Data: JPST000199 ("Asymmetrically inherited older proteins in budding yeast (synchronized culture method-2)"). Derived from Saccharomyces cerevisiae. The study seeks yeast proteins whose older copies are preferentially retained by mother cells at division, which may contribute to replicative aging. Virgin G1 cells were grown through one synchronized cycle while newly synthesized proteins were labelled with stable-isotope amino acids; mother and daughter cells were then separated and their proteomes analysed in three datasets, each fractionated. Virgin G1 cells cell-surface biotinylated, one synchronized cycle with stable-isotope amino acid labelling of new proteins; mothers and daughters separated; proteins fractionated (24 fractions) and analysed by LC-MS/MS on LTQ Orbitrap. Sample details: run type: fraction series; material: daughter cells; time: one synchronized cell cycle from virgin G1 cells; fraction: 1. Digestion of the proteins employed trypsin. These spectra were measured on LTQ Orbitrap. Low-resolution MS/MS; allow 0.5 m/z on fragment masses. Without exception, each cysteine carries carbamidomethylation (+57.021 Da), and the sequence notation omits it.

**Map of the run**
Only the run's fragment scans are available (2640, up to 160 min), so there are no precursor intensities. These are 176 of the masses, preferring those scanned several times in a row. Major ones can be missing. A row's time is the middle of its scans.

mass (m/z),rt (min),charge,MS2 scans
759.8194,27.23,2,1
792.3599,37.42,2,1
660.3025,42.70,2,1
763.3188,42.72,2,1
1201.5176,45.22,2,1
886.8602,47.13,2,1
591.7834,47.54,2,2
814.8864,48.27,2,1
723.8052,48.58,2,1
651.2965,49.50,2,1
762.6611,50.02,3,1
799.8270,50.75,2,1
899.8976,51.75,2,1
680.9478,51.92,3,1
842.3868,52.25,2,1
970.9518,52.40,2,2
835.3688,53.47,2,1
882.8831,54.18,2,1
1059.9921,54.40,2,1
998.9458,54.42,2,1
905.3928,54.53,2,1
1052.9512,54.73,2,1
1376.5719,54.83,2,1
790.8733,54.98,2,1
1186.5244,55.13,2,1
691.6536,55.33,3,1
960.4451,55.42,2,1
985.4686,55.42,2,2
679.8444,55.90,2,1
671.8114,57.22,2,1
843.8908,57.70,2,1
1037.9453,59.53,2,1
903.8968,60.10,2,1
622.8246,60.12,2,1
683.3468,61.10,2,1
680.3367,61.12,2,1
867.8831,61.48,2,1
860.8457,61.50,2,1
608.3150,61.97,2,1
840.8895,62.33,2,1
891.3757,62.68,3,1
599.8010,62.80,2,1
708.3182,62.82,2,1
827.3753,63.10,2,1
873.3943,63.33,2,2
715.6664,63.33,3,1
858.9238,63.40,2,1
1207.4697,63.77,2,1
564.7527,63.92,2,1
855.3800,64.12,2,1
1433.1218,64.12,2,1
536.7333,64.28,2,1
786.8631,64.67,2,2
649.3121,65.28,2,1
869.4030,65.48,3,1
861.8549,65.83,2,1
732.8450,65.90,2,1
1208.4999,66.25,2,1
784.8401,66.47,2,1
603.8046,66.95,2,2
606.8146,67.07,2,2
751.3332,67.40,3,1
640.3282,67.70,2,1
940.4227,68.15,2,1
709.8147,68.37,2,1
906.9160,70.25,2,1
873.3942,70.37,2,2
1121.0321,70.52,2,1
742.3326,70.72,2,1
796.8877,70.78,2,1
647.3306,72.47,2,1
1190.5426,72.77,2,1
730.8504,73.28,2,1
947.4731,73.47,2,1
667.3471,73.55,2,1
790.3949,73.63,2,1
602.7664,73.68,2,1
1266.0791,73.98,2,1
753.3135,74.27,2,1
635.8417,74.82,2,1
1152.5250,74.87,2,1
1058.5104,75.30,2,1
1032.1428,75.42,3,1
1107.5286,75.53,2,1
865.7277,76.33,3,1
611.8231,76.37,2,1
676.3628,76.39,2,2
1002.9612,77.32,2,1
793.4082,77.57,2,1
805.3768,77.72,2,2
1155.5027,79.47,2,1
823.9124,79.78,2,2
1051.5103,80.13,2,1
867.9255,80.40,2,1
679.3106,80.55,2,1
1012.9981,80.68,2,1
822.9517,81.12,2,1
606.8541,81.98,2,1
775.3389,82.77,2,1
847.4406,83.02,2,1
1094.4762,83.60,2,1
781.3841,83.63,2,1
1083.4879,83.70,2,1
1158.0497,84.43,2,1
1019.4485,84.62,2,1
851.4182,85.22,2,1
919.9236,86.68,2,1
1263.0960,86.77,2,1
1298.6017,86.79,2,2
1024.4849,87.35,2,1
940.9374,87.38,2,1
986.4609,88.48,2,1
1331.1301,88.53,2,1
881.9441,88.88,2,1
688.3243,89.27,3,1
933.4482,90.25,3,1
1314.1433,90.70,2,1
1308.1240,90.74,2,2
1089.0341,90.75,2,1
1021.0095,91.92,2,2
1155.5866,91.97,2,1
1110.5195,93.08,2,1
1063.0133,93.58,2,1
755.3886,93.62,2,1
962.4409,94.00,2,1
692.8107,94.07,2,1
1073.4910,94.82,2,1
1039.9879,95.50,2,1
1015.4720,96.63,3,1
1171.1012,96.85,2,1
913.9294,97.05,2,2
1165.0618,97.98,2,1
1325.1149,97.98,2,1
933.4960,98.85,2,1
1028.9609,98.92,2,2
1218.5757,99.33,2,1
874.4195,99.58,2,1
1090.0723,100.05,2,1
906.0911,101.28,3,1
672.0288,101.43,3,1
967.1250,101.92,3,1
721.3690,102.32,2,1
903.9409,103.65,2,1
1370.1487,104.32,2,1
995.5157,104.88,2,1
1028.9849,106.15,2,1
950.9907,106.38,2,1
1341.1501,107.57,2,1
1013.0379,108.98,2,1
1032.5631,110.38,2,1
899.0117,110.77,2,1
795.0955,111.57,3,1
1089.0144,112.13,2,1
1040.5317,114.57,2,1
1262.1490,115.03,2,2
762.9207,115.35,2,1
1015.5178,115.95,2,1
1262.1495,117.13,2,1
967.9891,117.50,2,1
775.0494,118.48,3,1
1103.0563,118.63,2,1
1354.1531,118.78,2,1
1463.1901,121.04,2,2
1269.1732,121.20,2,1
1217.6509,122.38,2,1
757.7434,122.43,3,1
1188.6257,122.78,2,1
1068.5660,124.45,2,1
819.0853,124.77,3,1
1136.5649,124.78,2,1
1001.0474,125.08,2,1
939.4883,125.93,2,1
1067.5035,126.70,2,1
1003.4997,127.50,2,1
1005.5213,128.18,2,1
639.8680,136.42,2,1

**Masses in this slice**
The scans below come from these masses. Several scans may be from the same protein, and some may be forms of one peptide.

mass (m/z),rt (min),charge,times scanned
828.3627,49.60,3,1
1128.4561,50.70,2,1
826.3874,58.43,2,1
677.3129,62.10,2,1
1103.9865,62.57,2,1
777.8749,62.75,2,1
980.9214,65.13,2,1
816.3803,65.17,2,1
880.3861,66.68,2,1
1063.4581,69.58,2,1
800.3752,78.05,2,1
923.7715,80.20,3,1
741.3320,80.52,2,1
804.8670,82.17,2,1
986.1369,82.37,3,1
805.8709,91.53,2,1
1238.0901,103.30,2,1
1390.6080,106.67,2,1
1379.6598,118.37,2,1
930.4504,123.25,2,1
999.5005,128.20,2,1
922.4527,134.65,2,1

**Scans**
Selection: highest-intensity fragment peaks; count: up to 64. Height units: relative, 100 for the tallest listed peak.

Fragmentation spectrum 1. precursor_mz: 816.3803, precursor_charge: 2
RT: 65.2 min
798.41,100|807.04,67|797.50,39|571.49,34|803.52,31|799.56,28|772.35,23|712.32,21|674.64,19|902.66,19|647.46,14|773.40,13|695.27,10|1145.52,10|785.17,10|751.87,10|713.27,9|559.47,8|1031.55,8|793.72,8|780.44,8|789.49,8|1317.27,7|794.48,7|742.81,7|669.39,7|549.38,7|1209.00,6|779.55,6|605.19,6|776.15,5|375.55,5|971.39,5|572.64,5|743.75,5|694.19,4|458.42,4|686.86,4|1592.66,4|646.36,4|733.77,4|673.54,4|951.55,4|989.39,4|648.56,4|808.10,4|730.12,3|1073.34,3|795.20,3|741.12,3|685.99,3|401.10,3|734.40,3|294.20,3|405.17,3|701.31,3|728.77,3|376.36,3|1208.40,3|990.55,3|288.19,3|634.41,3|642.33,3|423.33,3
Ions assigned:
m/z 288.19: y(2)
m/z 458.42: y(4)
m/z 559.47: y(5)
m/z 674.64: y(6)
m/z 803.52: y(7)
m/z 902.66: y(8)
m/z 1031.55: y(9)
m/z 1145.52: y(10)
m/z 695.27: y(13)^2
m/z 751.87: y(14)^2
m/z 1073.34: b(10)
m/z 712.32: b(7)-18
m/z 807.04: precursor-18^2
Peptide call: ENAGDNEVEDTGLLR [99%]
From: Probable prephenate dehydratase (PHA2, P32452)

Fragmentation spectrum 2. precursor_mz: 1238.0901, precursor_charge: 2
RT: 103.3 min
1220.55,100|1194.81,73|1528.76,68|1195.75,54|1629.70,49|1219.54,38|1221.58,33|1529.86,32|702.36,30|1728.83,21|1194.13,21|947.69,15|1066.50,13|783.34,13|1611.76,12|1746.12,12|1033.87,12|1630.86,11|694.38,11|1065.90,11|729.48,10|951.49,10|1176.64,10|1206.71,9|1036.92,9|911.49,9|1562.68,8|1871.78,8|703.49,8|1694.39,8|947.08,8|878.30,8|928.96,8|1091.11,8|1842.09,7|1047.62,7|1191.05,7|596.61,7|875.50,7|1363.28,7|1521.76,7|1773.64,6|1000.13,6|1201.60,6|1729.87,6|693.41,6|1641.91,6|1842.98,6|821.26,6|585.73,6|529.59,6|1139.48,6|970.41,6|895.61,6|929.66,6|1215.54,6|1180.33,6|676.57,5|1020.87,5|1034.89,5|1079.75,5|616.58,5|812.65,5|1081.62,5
Ions assigned:
m/z 702.36: y(5)
m/z 1528.76: y(13)
m/z 1629.70: y(14)
m/z 1728.83: y(15)
m/z 1842.09: y(16)
m/z 1194.81: y(21)^2
m/z 947.69: b(9)
m/z 1773.64: b(17)
m/z 1611.76: y(14)-18
m/z 729.48: b(7)-18
m/z 1641.91: b(16)-17
m/z 703.49: y(5) M+1
m/z 1529.86: y(13) M+1
m/z 1630.86: y(14) M+1
m/z 1729.87: y(15) M+1
m/z 1842.98: y(16) M+1
Peptide call: SESDSQIVTPGELVTDDPIWMR [90%]
From: Exosome complex component RRP4 (RRP4, P38792)

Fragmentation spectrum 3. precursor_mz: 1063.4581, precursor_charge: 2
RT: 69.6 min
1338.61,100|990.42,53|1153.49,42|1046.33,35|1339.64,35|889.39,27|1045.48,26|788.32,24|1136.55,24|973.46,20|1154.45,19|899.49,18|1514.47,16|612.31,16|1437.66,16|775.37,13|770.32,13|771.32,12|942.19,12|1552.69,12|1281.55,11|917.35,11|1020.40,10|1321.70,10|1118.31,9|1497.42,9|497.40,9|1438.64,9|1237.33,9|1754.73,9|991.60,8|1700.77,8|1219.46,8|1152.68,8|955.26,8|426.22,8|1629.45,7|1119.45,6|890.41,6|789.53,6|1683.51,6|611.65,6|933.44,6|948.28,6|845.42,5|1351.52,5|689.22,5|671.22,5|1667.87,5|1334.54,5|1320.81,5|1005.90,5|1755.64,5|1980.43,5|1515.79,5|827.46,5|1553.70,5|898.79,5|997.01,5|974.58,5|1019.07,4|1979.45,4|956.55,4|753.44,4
Ions assigned:
m/z 426.22: y(3)
m/z 497.40: y(4)
m/z 612.31: y(5)
m/z 775.37: y(6)
m/z 889.39: y(7)
m/z 990.42: y(8)
m/z 1153.49: y(9)
m/z 1281.55: y(10)
m/z 1338.61: y(11)
m/z 1437.66: y(12)
m/z 1552.69: y(13)
m/z 1667.87: y(14)
m/z 1754.73: y(15)
m/z 942.19: y(16)^2
m/z 1005.90: y(17)^2
m/z 689.22: b(6)
m/z 788.32: b(7)
m/z 845.42: b(8)
m/z 1237.33: b(11)
m/z 1351.52: b(12)
m/z 1514.47: b(13)
m/z 1700.77: b(15)
m/z 997.01: y(17)-18^2
m/z 671.22: b(6)-18
m/z 770.32: b(7)-18
m/z 955.26: b(9)-18
m/z 1219.46: b(11)-18
m/z 1334.54: b(12)-17
m/z 1683.51: b(15)-17
m/z 973.46: b(9) or y(8)-17
m/z 1136.55: b(10) or y(9)-17
m/z 890.41: y(7) M+1
m/z 991.60: y(8) M+1
m/z 1154.45: y(9) M+1
m/z 1339.64: y(11) M+1
m/z 1438.64: y(12) M+1
m/z 1553.70: y(13) M+1
m/z 1755.64: y(15) M+1
Peptide call: DQQSDDVGQYTNYDACLK(+6) [99%]
From: DNA repair/transcription protein MET18/MMS19 (MET18, P40469)

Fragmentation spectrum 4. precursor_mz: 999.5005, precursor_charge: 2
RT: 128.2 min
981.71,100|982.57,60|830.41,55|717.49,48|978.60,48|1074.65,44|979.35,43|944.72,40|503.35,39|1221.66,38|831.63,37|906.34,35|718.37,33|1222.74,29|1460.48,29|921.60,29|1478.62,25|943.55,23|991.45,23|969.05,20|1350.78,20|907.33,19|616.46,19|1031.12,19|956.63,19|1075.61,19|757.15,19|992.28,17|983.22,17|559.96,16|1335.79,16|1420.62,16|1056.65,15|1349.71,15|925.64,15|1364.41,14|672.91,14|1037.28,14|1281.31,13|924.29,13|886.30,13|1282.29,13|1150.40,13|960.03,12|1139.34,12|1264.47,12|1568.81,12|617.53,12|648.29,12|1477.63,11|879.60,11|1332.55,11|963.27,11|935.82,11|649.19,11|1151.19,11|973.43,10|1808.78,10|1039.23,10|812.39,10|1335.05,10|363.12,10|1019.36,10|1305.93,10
Ions assigned:
m/z 503.35: y(4)
m/z 616.46: y(5)
m/z 717.49: y(6)
m/z 830.41: y(7)
m/z 943.55: y(8)
m/z 1074.65: y(9)
m/z 1221.66: y(10)
m/z 1349.71: y(11)
m/z 1420.62: y(12)
m/z 924.29: b(8)
m/z 925.64: y(8)-18
m/z 1056.65: y(9)-18
m/z 906.34: b(8)-18
m/z 1150.40: b(10)-18
m/z 1264.47: b(11)-17
m/z 1477.63: b(13)-18
m/z 1478.62: b(13)-17
m/z 1075.61: y(9) M+1
m/z 1222.74: y(10) M+1
Peptide call: EEGDFAQFMILTINELK [99%]
From: sphinganine-1-phosphate aldolase (DPL1, A6ZYP2)

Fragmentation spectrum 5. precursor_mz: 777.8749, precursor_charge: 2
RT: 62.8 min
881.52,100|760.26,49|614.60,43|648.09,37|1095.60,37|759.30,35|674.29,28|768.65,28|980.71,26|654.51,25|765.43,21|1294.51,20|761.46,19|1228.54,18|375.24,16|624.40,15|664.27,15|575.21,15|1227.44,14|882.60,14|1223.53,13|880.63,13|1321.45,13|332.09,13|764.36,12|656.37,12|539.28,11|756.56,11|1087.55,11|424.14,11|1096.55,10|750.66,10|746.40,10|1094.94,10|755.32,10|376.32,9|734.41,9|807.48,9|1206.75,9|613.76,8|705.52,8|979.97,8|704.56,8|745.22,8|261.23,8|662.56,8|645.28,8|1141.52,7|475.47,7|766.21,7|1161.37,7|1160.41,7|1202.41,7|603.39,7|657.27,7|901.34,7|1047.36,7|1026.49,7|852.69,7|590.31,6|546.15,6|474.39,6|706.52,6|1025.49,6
Ions assigned:
m/z 539.28: y(5)
m/z 881.52: y(8)
m/z 1095.60: y(10)
m/z 1223.53: y(11)
m/z 648.09: y(12)^2
m/z 261.23: b(2)
m/z 332.09: b(3)
m/z 575.21: b(5)
m/z 674.29: b(6)
m/z 901.34: b(8)
m/z 1202.41: b(11)
m/z 764.36: y(7)-18
m/z 765.43: y(7)-17
m/z 603.39: y(11)-18^2
m/z 656.37: b(6)-18
m/z 755.32: b(7)-18
m/z 882.60: y(8) M+1
m/z 1096.55: y(10) M+1
Peptide call: MEAQDVVQDDALSK(+6) [99%]
From: Ataxin-10 homolog (CTR86, P25355)

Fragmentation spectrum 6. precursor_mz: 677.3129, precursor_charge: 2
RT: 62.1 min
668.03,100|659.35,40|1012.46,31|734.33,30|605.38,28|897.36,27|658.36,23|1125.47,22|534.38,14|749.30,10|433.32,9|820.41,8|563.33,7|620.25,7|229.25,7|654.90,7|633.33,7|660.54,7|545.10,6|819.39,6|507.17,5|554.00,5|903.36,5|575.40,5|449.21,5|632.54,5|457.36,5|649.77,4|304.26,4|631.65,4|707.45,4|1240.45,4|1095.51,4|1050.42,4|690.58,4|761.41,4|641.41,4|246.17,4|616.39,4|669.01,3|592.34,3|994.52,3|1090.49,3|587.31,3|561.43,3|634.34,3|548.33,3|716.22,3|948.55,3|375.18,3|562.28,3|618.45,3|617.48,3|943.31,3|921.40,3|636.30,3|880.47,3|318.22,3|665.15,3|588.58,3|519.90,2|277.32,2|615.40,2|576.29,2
Ions assigned:
m/z 304.26: y(2)
m/z 433.32: y(3)
m/z 534.38: y(4)
m/z 605.38: y(5)
m/z 734.33: y(6)
m/z 897.36: y(7)
m/z 1012.46: y(8)
m/z 1125.47: y(9)
m/z 1240.45: y(10)
m/z 229.25: b(2)
m/z 457.36: b(4)
m/z 620.25: b(5)
m/z 749.30: b(6)
m/z 820.41: b(7)
m/z 921.40: b(8)
m/z 1050.42: b(9)
m/z 587.31: y(5)-18
m/z 880.47: y(7)-17
m/z 994.52: y(8)-18
m/z 903.36: b(8)-18
m/z 592.34: a(5)
m/z 668.03: precursor-18^2
Peptide call: IDIDYEATEER [99%]
From: ATP-dependent kinase YFH7 (YFH7, P43591)

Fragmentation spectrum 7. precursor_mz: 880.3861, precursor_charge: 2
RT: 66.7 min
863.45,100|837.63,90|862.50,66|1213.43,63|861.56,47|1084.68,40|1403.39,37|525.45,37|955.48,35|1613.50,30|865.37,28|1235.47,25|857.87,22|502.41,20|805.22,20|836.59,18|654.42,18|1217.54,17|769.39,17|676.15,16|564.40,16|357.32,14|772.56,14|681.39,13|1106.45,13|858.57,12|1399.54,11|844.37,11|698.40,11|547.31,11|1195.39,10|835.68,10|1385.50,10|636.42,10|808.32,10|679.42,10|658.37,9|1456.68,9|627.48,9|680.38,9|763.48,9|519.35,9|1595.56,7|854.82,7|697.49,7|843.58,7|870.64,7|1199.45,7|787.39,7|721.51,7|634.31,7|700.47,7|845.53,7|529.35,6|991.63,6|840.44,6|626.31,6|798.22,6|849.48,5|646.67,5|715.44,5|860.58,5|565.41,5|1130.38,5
Ions assigned:
m/z 357.32: y(3)
m/z 525.45: y(5)
m/z 654.42: y(6)
m/z 769.39: y(7)
m/z 955.48: y(9)
m/z 1084.68: y(10)
m/z 1213.43: y(11)
m/z 1399.54: y(12)
m/z 700.47: y(12)^2
m/z 1456.68: y(13)
m/z 772.56: y(14)^2
m/z 547.31: b(5)
m/z 676.15: b(6)
m/z 805.22: b(7)
m/z 1106.45: b(10)
m/z 1235.47: b(11)
m/z 1403.39: b(13)
m/z 1613.50: b(15)
m/z 636.42: y(6)-18
m/z 763.48: y(14)-18^2
m/z 529.35: b(5)-18
m/z 658.37: b(6)-18
m/z 787.39: b(7)-18
m/z 1217.54: b(11)-18
m/z 1385.50: b(13)-18
m/z 1595.56: b(15)-18
m/z 519.35: a(5)
Peptide call: DTSGWEEADDEPAPIK [99%]
From: Coronin-like protein (CRN1, Q06440)

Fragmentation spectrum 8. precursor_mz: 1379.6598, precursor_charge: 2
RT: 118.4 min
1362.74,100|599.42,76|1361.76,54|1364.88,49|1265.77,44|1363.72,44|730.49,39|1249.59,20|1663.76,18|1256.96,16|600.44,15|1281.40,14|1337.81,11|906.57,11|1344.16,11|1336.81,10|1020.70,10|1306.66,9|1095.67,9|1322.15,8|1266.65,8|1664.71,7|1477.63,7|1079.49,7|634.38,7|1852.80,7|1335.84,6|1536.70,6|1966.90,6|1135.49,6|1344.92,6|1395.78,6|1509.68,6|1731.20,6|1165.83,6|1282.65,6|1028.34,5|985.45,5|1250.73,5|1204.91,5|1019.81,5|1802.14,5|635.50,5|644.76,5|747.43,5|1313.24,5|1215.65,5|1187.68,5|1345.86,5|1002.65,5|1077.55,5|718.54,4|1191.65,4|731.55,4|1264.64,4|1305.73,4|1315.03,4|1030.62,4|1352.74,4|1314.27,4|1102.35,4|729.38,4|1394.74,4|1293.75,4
Ions assigned:
m/z 906.57: y(8)
m/z 1020.70: y(9)
m/z 1135.49: y(10)
m/z 1249.59: y(11)
m/z 1364.88: y(12)
m/z 1477.63: y(13)
m/z 1663.76: y(14)
m/z 1966.90: y(17)
m/z 1265.77: y(22)^2
m/z 1322.15: y(23)^2
m/z 1095.67: b(10)
m/z 1281.40: b(11)
m/z 1394.74: b(12)
m/z 1509.68: b(13)
m/z 1852.80: b(16)
m/z 718.54: y(6)-18
m/z 1002.65: y(9)-18
m/z 730.49: y(13)-18^2
m/z 1077.55: b(10)-18
m/z 1250.73: y(11) M+1
m/z 1664.71: y(14) M+1
Peptide call: DIPATFFSSEWIDNDNGLMPVEVR(+6) [90%]
From: PMA1 stabilization in the Golgi protein 1 (PSG1, P36081)

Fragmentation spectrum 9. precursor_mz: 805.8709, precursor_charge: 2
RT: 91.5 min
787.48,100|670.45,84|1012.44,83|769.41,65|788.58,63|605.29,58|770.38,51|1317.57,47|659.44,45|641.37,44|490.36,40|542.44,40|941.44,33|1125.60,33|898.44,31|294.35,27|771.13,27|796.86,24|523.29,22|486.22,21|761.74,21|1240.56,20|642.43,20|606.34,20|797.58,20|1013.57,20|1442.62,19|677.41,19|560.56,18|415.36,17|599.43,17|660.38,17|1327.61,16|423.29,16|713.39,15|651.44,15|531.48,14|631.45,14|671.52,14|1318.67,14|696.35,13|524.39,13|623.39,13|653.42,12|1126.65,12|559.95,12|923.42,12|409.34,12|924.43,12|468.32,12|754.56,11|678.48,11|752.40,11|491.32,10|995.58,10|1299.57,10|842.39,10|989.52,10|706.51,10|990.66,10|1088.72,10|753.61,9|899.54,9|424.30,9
Ions assigned:
m/z 294.35: y(2)
m/z 409.34: y(3)
m/z 523.29: y(4)
m/z 670.45: y(5)
m/z 769.41: y(6)
m/z 898.44: y(7)
m/z 1012.44: y(8)
m/z 1125.60: y(9)
m/z 1240.56: y(10)
m/z 1327.61: y(11)
m/z 1442.62: y(12)
m/z 486.22: b(5)
m/z 599.43: b(6)
m/z 713.39: b(7)
m/z 842.39: b(8)
m/z 941.44: b(9)
m/z 1317.57: b(12)
m/z 752.40: y(6)-17
m/z 696.35: b(7)-17
m/z 923.42: b(9)-18
m/z 1299.57: b(12)-18
m/z 796.86: precursor-18^2
m/z 671.52: y(5) M+1
m/z 899.54: y(7) M+1
m/z 1013.57: y(8) M+1
m/z 1126.65: y(9) M+1
m/z 1318.67: b(12) M+1
Peptide call: APDSDINEVFNDFK [99%]
From: Meiotic sister-chromatid recombination protein 6, mitochondrial (MSC6, Q08818)

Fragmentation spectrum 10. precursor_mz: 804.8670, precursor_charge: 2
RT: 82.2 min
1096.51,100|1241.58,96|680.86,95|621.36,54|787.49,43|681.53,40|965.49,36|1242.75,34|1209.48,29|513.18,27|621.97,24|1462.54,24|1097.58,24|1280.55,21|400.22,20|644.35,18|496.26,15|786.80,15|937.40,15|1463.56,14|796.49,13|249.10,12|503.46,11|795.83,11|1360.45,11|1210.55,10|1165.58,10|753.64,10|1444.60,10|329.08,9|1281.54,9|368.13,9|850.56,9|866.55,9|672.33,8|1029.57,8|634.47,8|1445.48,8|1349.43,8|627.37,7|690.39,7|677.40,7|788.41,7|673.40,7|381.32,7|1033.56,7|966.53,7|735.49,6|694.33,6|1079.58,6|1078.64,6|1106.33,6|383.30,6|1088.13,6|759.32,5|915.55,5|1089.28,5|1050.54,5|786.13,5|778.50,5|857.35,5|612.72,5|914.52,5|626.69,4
Ions assigned:
m/z 503.46: y(4)
m/z 634.47: y(5)
m/z 735.49: y(6)
m/z 850.56: y(7)
m/z 965.49: y(8)
m/z 1096.51: y(9)
m/z 1209.48: y(10)
m/z 1280.55: y(11)
m/z 690.39: y(12)^2
m/z 329.08: b(3)
m/z 400.22: b(4)
m/z 513.18: b(5)
m/z 644.35: b(6)
m/z 759.32: b(7)
m/z 1106.33: b(10)
m/z 1349.43: b(12)
m/z 1462.54: b(13)
m/z 1079.58: y(9)-17
m/z 681.53: y(12)-18^2
m/z 383.30: b(4)-17
m/z 496.26: b(5)-17
m/z 627.37: b(6)-17
m/z 857.35: b(8)-17
m/z 1444.60: b(13)-18
m/z 795.83: precursor-18^2
m/z 966.53: y(8) M+1
m/z 1097.58: y(9) M+1
m/z 1210.55: y(10) M+1
m/z 1281.54: y(11) M+1
m/z 1463.56: b(13) M+1
Peptide call: DNVAIMDDTMNEIK [99%]
From: Uncharacterized protein YLR287C (YLR287C, Q05881)

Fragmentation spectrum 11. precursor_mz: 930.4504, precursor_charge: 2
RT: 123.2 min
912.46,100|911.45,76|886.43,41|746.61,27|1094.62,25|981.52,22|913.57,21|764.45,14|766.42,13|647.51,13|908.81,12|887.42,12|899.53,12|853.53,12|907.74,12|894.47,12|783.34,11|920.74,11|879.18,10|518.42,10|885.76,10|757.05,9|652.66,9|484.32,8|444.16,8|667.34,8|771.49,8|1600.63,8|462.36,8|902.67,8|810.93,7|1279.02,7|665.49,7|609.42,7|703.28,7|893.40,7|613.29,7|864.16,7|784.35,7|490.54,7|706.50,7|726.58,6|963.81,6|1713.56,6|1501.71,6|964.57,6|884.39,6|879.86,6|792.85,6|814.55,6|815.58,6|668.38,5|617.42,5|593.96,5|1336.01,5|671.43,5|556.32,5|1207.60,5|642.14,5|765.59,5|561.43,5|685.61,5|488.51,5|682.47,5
Ions assigned:
m/z 490.54: y(4)
m/z 706.50: y(6)
m/z 853.53: y(7)
m/z 981.52: y(8)
m/z 1094.62: y(9)
m/z 1207.60: y(10)
m/z 766.42: b(6)
m/z 879.18: b(7)
m/z 1501.71: b(12)
m/z 1600.63: b(13)
Peptide call: DM(ox)FDQIIQFTDMVIK [99%]
From: Importin subunit beta-3 (PSE1, P32337)

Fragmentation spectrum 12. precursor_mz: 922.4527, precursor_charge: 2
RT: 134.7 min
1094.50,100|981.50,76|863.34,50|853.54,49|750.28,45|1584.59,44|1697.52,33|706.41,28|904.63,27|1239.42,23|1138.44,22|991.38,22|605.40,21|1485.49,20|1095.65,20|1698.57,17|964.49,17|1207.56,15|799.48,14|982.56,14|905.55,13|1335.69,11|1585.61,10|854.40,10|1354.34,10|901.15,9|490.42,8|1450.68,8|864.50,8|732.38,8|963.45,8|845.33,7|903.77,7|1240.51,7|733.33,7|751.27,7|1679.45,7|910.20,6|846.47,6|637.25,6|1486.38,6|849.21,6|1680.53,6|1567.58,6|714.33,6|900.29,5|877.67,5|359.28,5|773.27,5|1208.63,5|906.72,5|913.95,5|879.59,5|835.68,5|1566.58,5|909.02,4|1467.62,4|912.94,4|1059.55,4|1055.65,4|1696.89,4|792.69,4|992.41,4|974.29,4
Compared with scan 11, the neutral mass is about 16.00 Da lighter. Shared peaks include scan 11's y(4), y(6), y(7), y(8), y(9) and y(10). Shifted by that mass: scan 11's b(6) to 750.28, b(7) to 863.34, b(12) to 1485.49, b(13) to 1584.59.
Ions assigned:
m/z 359.28: y(3)
m/z 490.42: y(4)
m/z 605.40: y(5)
m/z 706.41: y(6)
m/z 853.54: y(7)
m/z 981.50: y(8)
m/z 1094.50: y(9)
m/z 1207.56: y(10)
m/z 1335.69: y(11)
m/z 1450.68: y(12)
m/z 799.48: y(13)^2
m/z 637.25: b(5)
m/z 750.28: b(6)
m/z 863.34: b(7)
m/z 991.38: b(8)
m/z 1138.44: b(9)
m/z 1239.42: b(10)
m/z 1354.34: b(11)
m/z 1485.49: b(12)
m/z 1584.59: b(13)
m/z 1697.52: b(14)
m/z 964.49: y(8)-17
m/z 732.38: b(6)-18
m/z 845.33: b(7)-18
m/z 974.29: b(8)-17
m/z 1467.62: b(12)-18
m/z 1566.58: b(13)-18
m/z 1567.58: b(13)-17
m/z 751.27: b(6) M+1
m/z 854.40: y(7) M+1
m/z 864.50: b(7) M+1
m/z 982.56: y(8) M+1
m/z 992.41: b(8) M+1
m/z 1095.65: y(9) M+1
m/z 1208.63: y(10) M+1
m/z 1240.51: b(10) M+1
m/z 1486.38: b(12) M+1
m/z 1585.61: b(13) M+1
m/z 1698.57: b(14) M+1
Peptide call: DMFDQIIQFTDMVIK [99%]
From: Importin subunit beta-3 (PSE1, P32337)

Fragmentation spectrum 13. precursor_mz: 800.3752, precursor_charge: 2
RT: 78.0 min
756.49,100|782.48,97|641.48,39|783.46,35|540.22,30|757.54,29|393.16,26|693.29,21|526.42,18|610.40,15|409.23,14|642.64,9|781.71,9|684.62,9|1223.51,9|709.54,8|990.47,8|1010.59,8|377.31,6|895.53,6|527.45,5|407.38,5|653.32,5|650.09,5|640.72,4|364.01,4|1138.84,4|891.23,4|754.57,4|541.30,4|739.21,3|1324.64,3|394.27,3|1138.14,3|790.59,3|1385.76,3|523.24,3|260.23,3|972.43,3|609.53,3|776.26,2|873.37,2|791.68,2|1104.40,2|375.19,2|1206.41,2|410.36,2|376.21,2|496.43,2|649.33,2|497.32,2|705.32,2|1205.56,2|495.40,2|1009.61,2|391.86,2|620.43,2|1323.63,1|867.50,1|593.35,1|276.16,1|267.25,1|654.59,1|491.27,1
Ions assigned:
m/z 496.43: y(4)
m/z 610.40: y(5)
m/z 709.54: y(6)
m/z 895.53: y(7)
m/z 1010.59: y(8)
m/z 650.09: y(10)^2
m/z 1385.76: y(11)
m/z 693.29: y(11)^2
m/z 705.32: b(6)
m/z 990.47: b(8)
m/z 1104.40: b(9)
m/z 684.62: y(11)-18^2
m/z 873.37: b(7)-18
m/z 972.43: b(8)-18
Peptide call: DVSCQDWVNLTEK(+6) [99%]
From: Trehalose-phosphatase (TPS2, P31688)

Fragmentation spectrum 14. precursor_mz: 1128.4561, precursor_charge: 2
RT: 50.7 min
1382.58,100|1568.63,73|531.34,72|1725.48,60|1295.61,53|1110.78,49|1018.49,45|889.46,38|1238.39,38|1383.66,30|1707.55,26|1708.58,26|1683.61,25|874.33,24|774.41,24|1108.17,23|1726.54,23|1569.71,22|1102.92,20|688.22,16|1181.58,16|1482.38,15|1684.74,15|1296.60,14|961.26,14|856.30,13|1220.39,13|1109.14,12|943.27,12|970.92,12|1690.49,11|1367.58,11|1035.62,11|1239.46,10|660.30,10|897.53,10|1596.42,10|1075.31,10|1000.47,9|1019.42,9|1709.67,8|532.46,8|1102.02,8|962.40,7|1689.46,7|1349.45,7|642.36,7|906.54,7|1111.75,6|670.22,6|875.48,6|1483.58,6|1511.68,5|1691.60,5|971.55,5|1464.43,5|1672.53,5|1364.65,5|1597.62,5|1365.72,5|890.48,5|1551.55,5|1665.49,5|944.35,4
Ions assigned:
m/z 531.34: y(5)
m/z 660.30: y(6)
m/z 774.41: y(7)
m/z 889.46: y(8)
m/z 1018.49: y(9)
m/z 1181.58: y(10)
m/z 1295.61: y(12)
m/z 1382.58: y(13)
m/z 1511.68: y(14)
m/z 1568.63: y(15)
m/z 1683.61: y(16)
m/z 906.54: y(17)^2
m/z 970.92: y(18)^2
m/z 1035.62: y(19)^2
m/z 688.22: b(6)
m/z 874.33: b(8)
m/z 961.26: b(9)
m/z 1075.31: b(11)
m/z 1367.58: b(13)
m/z 1482.38: b(14)
m/z 1596.42: b(15)
m/z 1725.48: b(16)
m/z 642.36: y(6)-18
m/z 1364.65: y(13)-18
m/z 1551.55: y(15)-17
m/z 1665.49: y(16)-18
m/z 897.53: y(17)-18^2
m/z 670.22: b(6)-18
m/z 856.30: b(8)-18
m/z 943.27: b(9)-18
m/z 1220.39: b(12)-18
m/z 1349.45: b(13)-18
m/z 1464.43: b(14)-18
m/z 1707.55: b(16)-18
m/z 1000.47: y(9)-18 or b(10)-18
m/z 1238.39: y(11) or b(12)
m/z 532.46: y(5) M+1
m/z 875.48: b(8) M+1
m/z 890.48: y(8) M+1
m/z 962.40: b(9) M+1
m/z 1019.42: y(9) M+1
m/z 1296.60: y(12) M+1
m/z 1365.72: y(13)-18 M+1
m/z 1383.66: y(13) M+1
m/z 1483.58: b(14) M+1
m/z 1569.71: y(15) M+1
m/z 1684.74: y(16) M+1
m/z 1726.54: b(16) M+1
Peptide call: GEEEQDGESGGYEDNEPSISK [99%]
From: Ino eighty subunit 2 (IES2, P40154)

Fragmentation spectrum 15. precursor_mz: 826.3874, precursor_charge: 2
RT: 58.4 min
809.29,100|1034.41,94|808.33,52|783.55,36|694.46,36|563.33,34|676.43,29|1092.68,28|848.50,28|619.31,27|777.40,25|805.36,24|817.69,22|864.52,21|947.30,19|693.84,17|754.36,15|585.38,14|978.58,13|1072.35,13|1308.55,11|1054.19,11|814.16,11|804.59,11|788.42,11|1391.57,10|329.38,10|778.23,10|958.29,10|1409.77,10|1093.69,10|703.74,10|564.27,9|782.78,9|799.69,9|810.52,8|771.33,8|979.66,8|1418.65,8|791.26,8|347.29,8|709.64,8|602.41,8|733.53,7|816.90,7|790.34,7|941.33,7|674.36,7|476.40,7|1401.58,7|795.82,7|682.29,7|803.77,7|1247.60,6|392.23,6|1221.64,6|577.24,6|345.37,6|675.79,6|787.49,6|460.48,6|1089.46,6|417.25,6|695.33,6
Ions assigned:
m/z 347.29: y(3)
m/z 476.40: y(4)
m/z 563.33: y(5)
m/z 676.43: y(6)
m/z 777.40: y(7)
m/z 864.52: y(8)
m/z 978.58: y(9)
m/z 1092.68: y(10)
m/z 1221.64: y(11)
m/z 1308.55: y(12)
m/z 674.36: b(6)
m/z 788.42: b(7)
m/z 1089.46: b(10)
m/z 1418.65: b(13)
m/z 602.41: y(11)-18^2
m/z 771.33: b(7)-17
m/z 958.29: b(9)-18
m/z 1072.35: b(10)-17
m/z 1401.58: b(13)-17
m/z 817.69: precursor-18^2
m/z 564.27: y(5) M+1
m/z 778.23: y(7) M+1
m/z 979.66: y(9) M+1
m/z 1093.69: y(10) M+1
Peptide call: LDDSENNSTLSEISK [99%]
From: Suppressor of glycerol defect protein 1 (SGD1, Q06132)

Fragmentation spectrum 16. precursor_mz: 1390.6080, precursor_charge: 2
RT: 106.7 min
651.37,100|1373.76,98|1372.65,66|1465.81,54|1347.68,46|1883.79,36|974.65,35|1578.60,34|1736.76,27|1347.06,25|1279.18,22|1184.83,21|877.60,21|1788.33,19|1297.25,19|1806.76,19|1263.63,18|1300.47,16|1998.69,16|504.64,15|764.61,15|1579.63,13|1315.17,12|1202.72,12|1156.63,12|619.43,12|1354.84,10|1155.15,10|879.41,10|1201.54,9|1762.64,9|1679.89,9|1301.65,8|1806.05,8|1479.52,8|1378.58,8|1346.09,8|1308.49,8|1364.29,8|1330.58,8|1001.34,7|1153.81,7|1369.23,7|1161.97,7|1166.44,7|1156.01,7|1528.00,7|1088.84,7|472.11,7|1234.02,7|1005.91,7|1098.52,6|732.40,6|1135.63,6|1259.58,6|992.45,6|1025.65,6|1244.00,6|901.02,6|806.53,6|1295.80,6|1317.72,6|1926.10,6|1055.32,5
Ions assigned:
m/z 651.37: y(5)
m/z 764.61: y(6)
m/z 877.60: y(7)
m/z 974.65: y(8)
m/z 1263.63: y(10)
m/z 1378.58: y(11)
m/z 1465.81: y(12)
m/z 1578.60: y(13)
m/z 1679.89: y(14)
m/z 1736.76: y(15)
m/z 1883.79: y(16)
m/z 1088.84: y(18)^2
m/z 1202.72: b(10)
m/z 1806.76: b(15)
m/z 472.11: b(4)-18
m/z 879.41: b(7)-18
m/z 1998.69: b(17)-18
m/z 1579.63: y(13) M+1
Peptide call: EECADYEFGTLSDCEPIIPMYLK [99%]
From: Asparagine synthetase [glutamine-hydrolyzing] 1 (ASN1, P49089)

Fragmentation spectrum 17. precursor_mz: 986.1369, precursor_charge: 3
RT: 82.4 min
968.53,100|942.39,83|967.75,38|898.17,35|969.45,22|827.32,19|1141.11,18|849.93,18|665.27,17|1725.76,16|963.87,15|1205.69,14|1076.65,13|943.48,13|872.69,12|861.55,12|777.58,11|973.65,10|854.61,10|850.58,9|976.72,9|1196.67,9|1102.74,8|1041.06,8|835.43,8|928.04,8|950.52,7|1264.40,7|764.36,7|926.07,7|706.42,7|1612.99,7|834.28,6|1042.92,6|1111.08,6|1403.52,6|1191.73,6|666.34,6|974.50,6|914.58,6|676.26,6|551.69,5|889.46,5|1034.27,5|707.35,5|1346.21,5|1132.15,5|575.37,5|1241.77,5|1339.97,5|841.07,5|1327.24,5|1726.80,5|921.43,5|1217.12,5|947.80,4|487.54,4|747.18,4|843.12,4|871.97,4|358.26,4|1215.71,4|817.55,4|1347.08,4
Ions assigned:
m/z 575.37: y(5)
m/z 872.69: y(8)
m/z 973.65: y(9)
m/z 487.54: y(9)^2
m/z 1102.74: y(10)
m/z 1215.71: y(11)
m/z 777.58: y(14)^2
m/z 861.55: y(16)^2
m/z 926.07: y(17)^2
m/z 1041.06: y(19)^2
m/z 1076.65: y(20)^2
m/z 1205.69: y(22)^2
m/z 1327.24: y(24)^2
m/z 1403.52: b(13)
m/z 928.04: b(17)^2
m/z 1191.73: b(22)^2
m/z 854.61: y(8)-18
m/z 1196.67: y(22)-18^2
m/z 1034.27: b(19)-18^2
m/z 1346.21: b(25)-18^2
m/z 1141.11: y(21)^2 or b(21)^2
m/z 974.50: y(9) M+1
Peptide call: DTSGWEEADDEPAPIKIETPVTPTETK [99%]
From: Coronin-like protein (CRN1, Q06440)

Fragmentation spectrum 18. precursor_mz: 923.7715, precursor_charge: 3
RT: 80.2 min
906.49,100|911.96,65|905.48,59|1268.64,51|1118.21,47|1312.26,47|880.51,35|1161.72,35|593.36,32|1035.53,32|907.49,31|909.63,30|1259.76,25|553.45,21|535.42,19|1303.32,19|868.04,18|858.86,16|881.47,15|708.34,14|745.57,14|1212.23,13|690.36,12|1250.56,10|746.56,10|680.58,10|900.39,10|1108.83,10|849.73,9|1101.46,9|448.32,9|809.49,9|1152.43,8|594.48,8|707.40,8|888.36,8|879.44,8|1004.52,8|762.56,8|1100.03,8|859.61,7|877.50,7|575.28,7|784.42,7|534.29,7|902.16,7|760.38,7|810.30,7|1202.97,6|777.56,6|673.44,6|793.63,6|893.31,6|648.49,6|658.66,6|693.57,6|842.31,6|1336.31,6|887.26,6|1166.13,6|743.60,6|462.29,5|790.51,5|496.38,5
Ions assigned:
m/z 448.32: y(4)
m/z 535.42: y(5)
m/z 648.49: y(6)
m/z 762.56: y(7)
m/z 877.50: y(8)
m/z 1035.53: y(10)
m/z 708.34: b(12)^2
m/z 868.04: b(15)^2
m/z 1004.52: b(18)^2
m/z 1118.21: b(20)^2
m/z 1161.72: b(21)^2
m/z 1212.23: b(22)^2
m/z 1268.64: b(23)^2
m/z 1312.26: b(24)^2
m/z 1250.56: y(12)-17
m/z 858.86: b(15)-18^2
m/z 909.63: b(16)-18^2
m/z 1152.43: b(21)-18^2
m/z 1259.76: b(23)-18^2
m/z 1303.32: b(24)-18^2
Peptide call: IDEQVEKDETEVSTMTGDNISTLSK [99%]
From: Protein adenylyltransferase SelO, mitochondrial (FMP40, Q08968)

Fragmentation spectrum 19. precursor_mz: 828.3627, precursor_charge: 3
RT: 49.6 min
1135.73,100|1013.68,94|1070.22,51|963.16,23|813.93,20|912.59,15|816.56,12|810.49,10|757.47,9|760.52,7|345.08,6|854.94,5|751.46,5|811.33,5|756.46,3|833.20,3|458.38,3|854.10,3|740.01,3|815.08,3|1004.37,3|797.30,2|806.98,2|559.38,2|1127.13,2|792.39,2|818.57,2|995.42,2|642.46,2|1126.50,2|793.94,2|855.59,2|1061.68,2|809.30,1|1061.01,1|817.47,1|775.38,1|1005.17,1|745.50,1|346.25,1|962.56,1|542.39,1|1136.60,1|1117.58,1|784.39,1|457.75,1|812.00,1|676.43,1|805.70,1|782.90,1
Ions assigned:
m/z 760.52: y(7)
m/z 740.01: y(14)^2
m/z 797.30: y(15)^2
m/z 854.94: y(16)^2
m/z 912.59: y(17)^2
m/z 963.16: y(18)^2
m/z 1013.68: y(19)^2
m/z 1070.22: y(20)^2
m/z 1135.73: y(21)^2
m/z 345.08: b(3)
m/z 458.38: b(4)
m/z 559.38: b(5)
m/z 757.47: b(7)-18 or y(21)^3
Peptide call: NVMITTDDDSDQDATTESGDKPK [90%]
From: Pheromone-processing carboxypeptidase KEX1 (KEX1, P09620)

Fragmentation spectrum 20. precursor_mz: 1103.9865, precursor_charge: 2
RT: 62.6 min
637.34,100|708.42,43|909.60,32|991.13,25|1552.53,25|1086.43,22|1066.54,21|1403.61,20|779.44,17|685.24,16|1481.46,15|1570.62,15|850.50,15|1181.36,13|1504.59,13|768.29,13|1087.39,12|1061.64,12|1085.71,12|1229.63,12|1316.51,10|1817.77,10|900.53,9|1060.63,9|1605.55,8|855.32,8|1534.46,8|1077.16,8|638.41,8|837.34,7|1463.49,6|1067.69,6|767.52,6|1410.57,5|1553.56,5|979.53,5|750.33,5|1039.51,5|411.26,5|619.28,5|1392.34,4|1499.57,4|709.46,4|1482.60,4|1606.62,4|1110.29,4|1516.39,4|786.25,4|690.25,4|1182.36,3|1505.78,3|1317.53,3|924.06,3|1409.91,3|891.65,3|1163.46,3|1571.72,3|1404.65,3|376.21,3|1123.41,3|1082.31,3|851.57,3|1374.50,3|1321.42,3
Ions assigned:
m/z 411.26: y(3)
m/z 637.34: y(5)
m/z 708.42: y(6)
m/z 779.44: y(7)
m/z 850.50: y(8)
m/z 979.53: y(9)
m/z 1066.54: y(10)
m/z 1229.63: y(11)
m/z 1316.51: y(12)
m/z 1403.61: y(13)
m/z 1504.59: y(14)
m/z 1605.55: y(15)
m/z 1817.77: y(17)
m/z 909.60: y(17)^2
m/z 991.13: y(18)^2
m/z 1039.51: y(19)^2
m/z 1499.57: b(14)
m/z 1570.62: b(15)
m/z 619.28: y(5)-18
m/z 690.25: y(6)-18
m/z 900.53: y(17)-18^2
m/z 685.24: b(6)-18
m/z 786.25: b(7)-18
m/z 1123.41: b(10)-18
m/z 1410.57: b(13)-18
m/z 1481.46: b(14)-18
m/z 1552.53: b(15)-18
m/z 638.41: y(5) M+1
m/z 709.46: y(6) M+1
m/z 851.57: y(8) M+1
m/z 1067.69: y(10) M+1
m/z 1317.53: y(12) M+1
m/z 1404.65: y(13) M+1
m/z 1482.60: b(14)-18 M+1
m/z 1505.78: y(14) M+1
m/z 1553.56: b(15)-18 M+1
m/z 1571.72: b(15) M+1
m/z 1606.62: y(15) M+1
Peptide call: EPYPDTTSSYSEAAAPEYTK [99%]
From: THO complex subunit 2 (THO2, P53552)

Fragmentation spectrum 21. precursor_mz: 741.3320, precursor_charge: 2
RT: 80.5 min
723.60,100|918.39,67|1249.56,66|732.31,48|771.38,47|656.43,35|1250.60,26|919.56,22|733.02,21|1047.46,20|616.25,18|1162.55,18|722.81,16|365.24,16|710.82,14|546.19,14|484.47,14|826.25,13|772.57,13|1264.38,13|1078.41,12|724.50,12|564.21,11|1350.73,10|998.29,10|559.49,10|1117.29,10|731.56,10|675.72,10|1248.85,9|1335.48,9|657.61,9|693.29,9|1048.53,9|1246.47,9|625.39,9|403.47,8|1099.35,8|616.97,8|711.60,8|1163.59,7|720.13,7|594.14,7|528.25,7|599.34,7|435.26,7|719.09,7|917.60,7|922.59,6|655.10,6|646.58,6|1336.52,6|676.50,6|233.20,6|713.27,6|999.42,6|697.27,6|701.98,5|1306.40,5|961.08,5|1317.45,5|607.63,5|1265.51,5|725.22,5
Ions assigned:
m/z 484.47: y(4)
m/z 599.34: y(5)
m/z 656.43: y(6)
m/z 771.38: y(7)
m/z 918.39: y(8)
m/z 1047.46: y(9)
m/z 1162.55: y(10)
m/z 1249.56: y(11)
m/z 625.39: y(11)^2
m/z 1350.73: y(12)
m/z 675.72: y(12)^2
m/z 233.20: b(2)
m/z 435.26: b(4)
m/z 564.21: b(5)
m/z 826.25: b(7)
m/z 998.29: b(9)
m/z 616.25: y(11)-18^2
m/z 546.19: b(5)-18
m/z 693.29: b(6)-18
m/z 732.31: precursor-18^2
m/z 657.61: y(6) M+1
m/z 772.57: y(7) M+1
m/z 919.56: y(8) M+1
m/z 999.42: b(9) M+1
m/z 1048.53: y(9) M+1
m/z 1163.59: y(10) M+1
m/z 1250.60: y(11) M+1
Peptide call: MTSDEFDGDLFAK(+6) [99%]
From: Bud site selection protein 27 (BUD27, P43573)

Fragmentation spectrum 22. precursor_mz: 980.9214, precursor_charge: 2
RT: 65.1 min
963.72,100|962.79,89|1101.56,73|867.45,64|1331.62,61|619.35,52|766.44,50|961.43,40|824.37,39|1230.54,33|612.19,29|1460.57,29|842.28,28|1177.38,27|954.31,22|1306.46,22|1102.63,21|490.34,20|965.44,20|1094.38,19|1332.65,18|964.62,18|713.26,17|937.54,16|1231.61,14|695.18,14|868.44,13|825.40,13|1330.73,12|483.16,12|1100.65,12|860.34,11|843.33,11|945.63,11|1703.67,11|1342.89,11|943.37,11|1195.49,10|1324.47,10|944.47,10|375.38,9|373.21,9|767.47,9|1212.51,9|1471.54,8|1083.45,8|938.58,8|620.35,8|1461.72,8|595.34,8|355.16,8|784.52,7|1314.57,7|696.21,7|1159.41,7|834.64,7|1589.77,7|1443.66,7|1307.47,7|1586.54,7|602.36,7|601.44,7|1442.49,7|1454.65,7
Ions assigned:
m/z 1101.56: y(9)
m/z 1230.54: y(10)
m/z 1331.62: y(11)
m/z 1460.57: y(12)
m/z 1589.77: y(13)
m/z 1703.67: y(14)
m/z 860.34: b(7)
m/z 1083.45: y(9)-18
m/z 1212.51: y(10)-18
m/z 1314.57: y(11)-17
m/z 1442.49: y(12)-18
m/z 1443.66: y(12)-17
m/z 355.16: b(3)-17
m/z 483.16: b(4)-18
m/z 612.19: b(5)-18
m/z 713.26: b(6)-18
m/z 842.28: b(7)-18
m/z 602.36: a(5)
m/z 1102.63: y(9) M+1
m/z 1231.61: y(10) M+1
m/z 1332.65: y(11) M+1
m/z 1461.72: y(12) M+1
Peptide call: EQNEETELDTFEDNNK(+6) [90%]
From: Pescadillo homolog (NOP7, P53261)

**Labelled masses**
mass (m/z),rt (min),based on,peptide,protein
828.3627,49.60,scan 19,NVMITTDDDSDQDATTESGDKPK,KEX1
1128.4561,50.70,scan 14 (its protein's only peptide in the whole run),GEEEQDGESGGYEDNEPSISK,IES2 (rests on one peptide)
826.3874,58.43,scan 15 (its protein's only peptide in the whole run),LDDSENNSTLSEISK,SGD1 (rests on one peptide)
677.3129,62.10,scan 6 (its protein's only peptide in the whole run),IDIDYEATEER,YFH7 (rests on one peptide)
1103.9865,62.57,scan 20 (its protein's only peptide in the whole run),EPYPDTTSSYSEAAAPEYTK,THO2 (rests on one peptide)
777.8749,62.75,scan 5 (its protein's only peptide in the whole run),MEAQDVVQDDALSK(+6),CTR86 (rests on one peptide)
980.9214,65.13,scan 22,EQNEETELDTFEDNNK(+6),NOP7
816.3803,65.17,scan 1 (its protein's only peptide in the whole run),ENAGDNEVEDTGLLR,PHA2 (rests on one peptide)
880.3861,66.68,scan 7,DTSGWEEADDEPAPIK,CRN1
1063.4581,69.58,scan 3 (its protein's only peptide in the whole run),DQQSDDVGQYTNYDACLK(+6),MET18 (rests on one peptide)
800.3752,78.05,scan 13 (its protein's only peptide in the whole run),DVSCQDWVNLTEK(+6),TPS2 (rests on one peptide)
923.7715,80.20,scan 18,IDEQVEKDETEVSTMTGDNISTLSK,FMP40
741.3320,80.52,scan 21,MTSDEFDGDLFAK(+6),BUD27
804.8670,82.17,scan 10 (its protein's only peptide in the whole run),DNVAIMDDTMNEIK,YLR287C (rests on one peptide)
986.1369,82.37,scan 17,DTSGWEEADDEPAPIKIETPVTPTETK,CRN1
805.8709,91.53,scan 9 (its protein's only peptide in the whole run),APDSDINEVFNDFK,MSC6 (rests on one peptide)
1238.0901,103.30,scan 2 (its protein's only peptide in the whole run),SESDSQIVTPGELVTDDPIWMR,RRP4 (rests on one peptide)
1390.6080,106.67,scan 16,EECADYEFGTLSDCEPIIPMYLK,ASN1
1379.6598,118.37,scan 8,DIPATFFSSEWIDNDNGLMPVEVR(+6),PSG1
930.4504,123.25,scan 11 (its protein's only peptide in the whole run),DM(ox)FDQIIQFTDMVIK,PSE1 (rests on one peptide)
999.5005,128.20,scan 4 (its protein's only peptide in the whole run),EEGDFAQFMILTINELK,DPL1 (rests on one peptide)
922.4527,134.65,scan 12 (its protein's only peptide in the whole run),DMFDQIIQFTDMVIK,PSE1 (rests on one peptide)

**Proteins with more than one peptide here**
- Scans 7 and 17: 2 peptides of Coronin-like protein (CRN1, Q06440). These scans cover residues 499-525 of its 651 residues.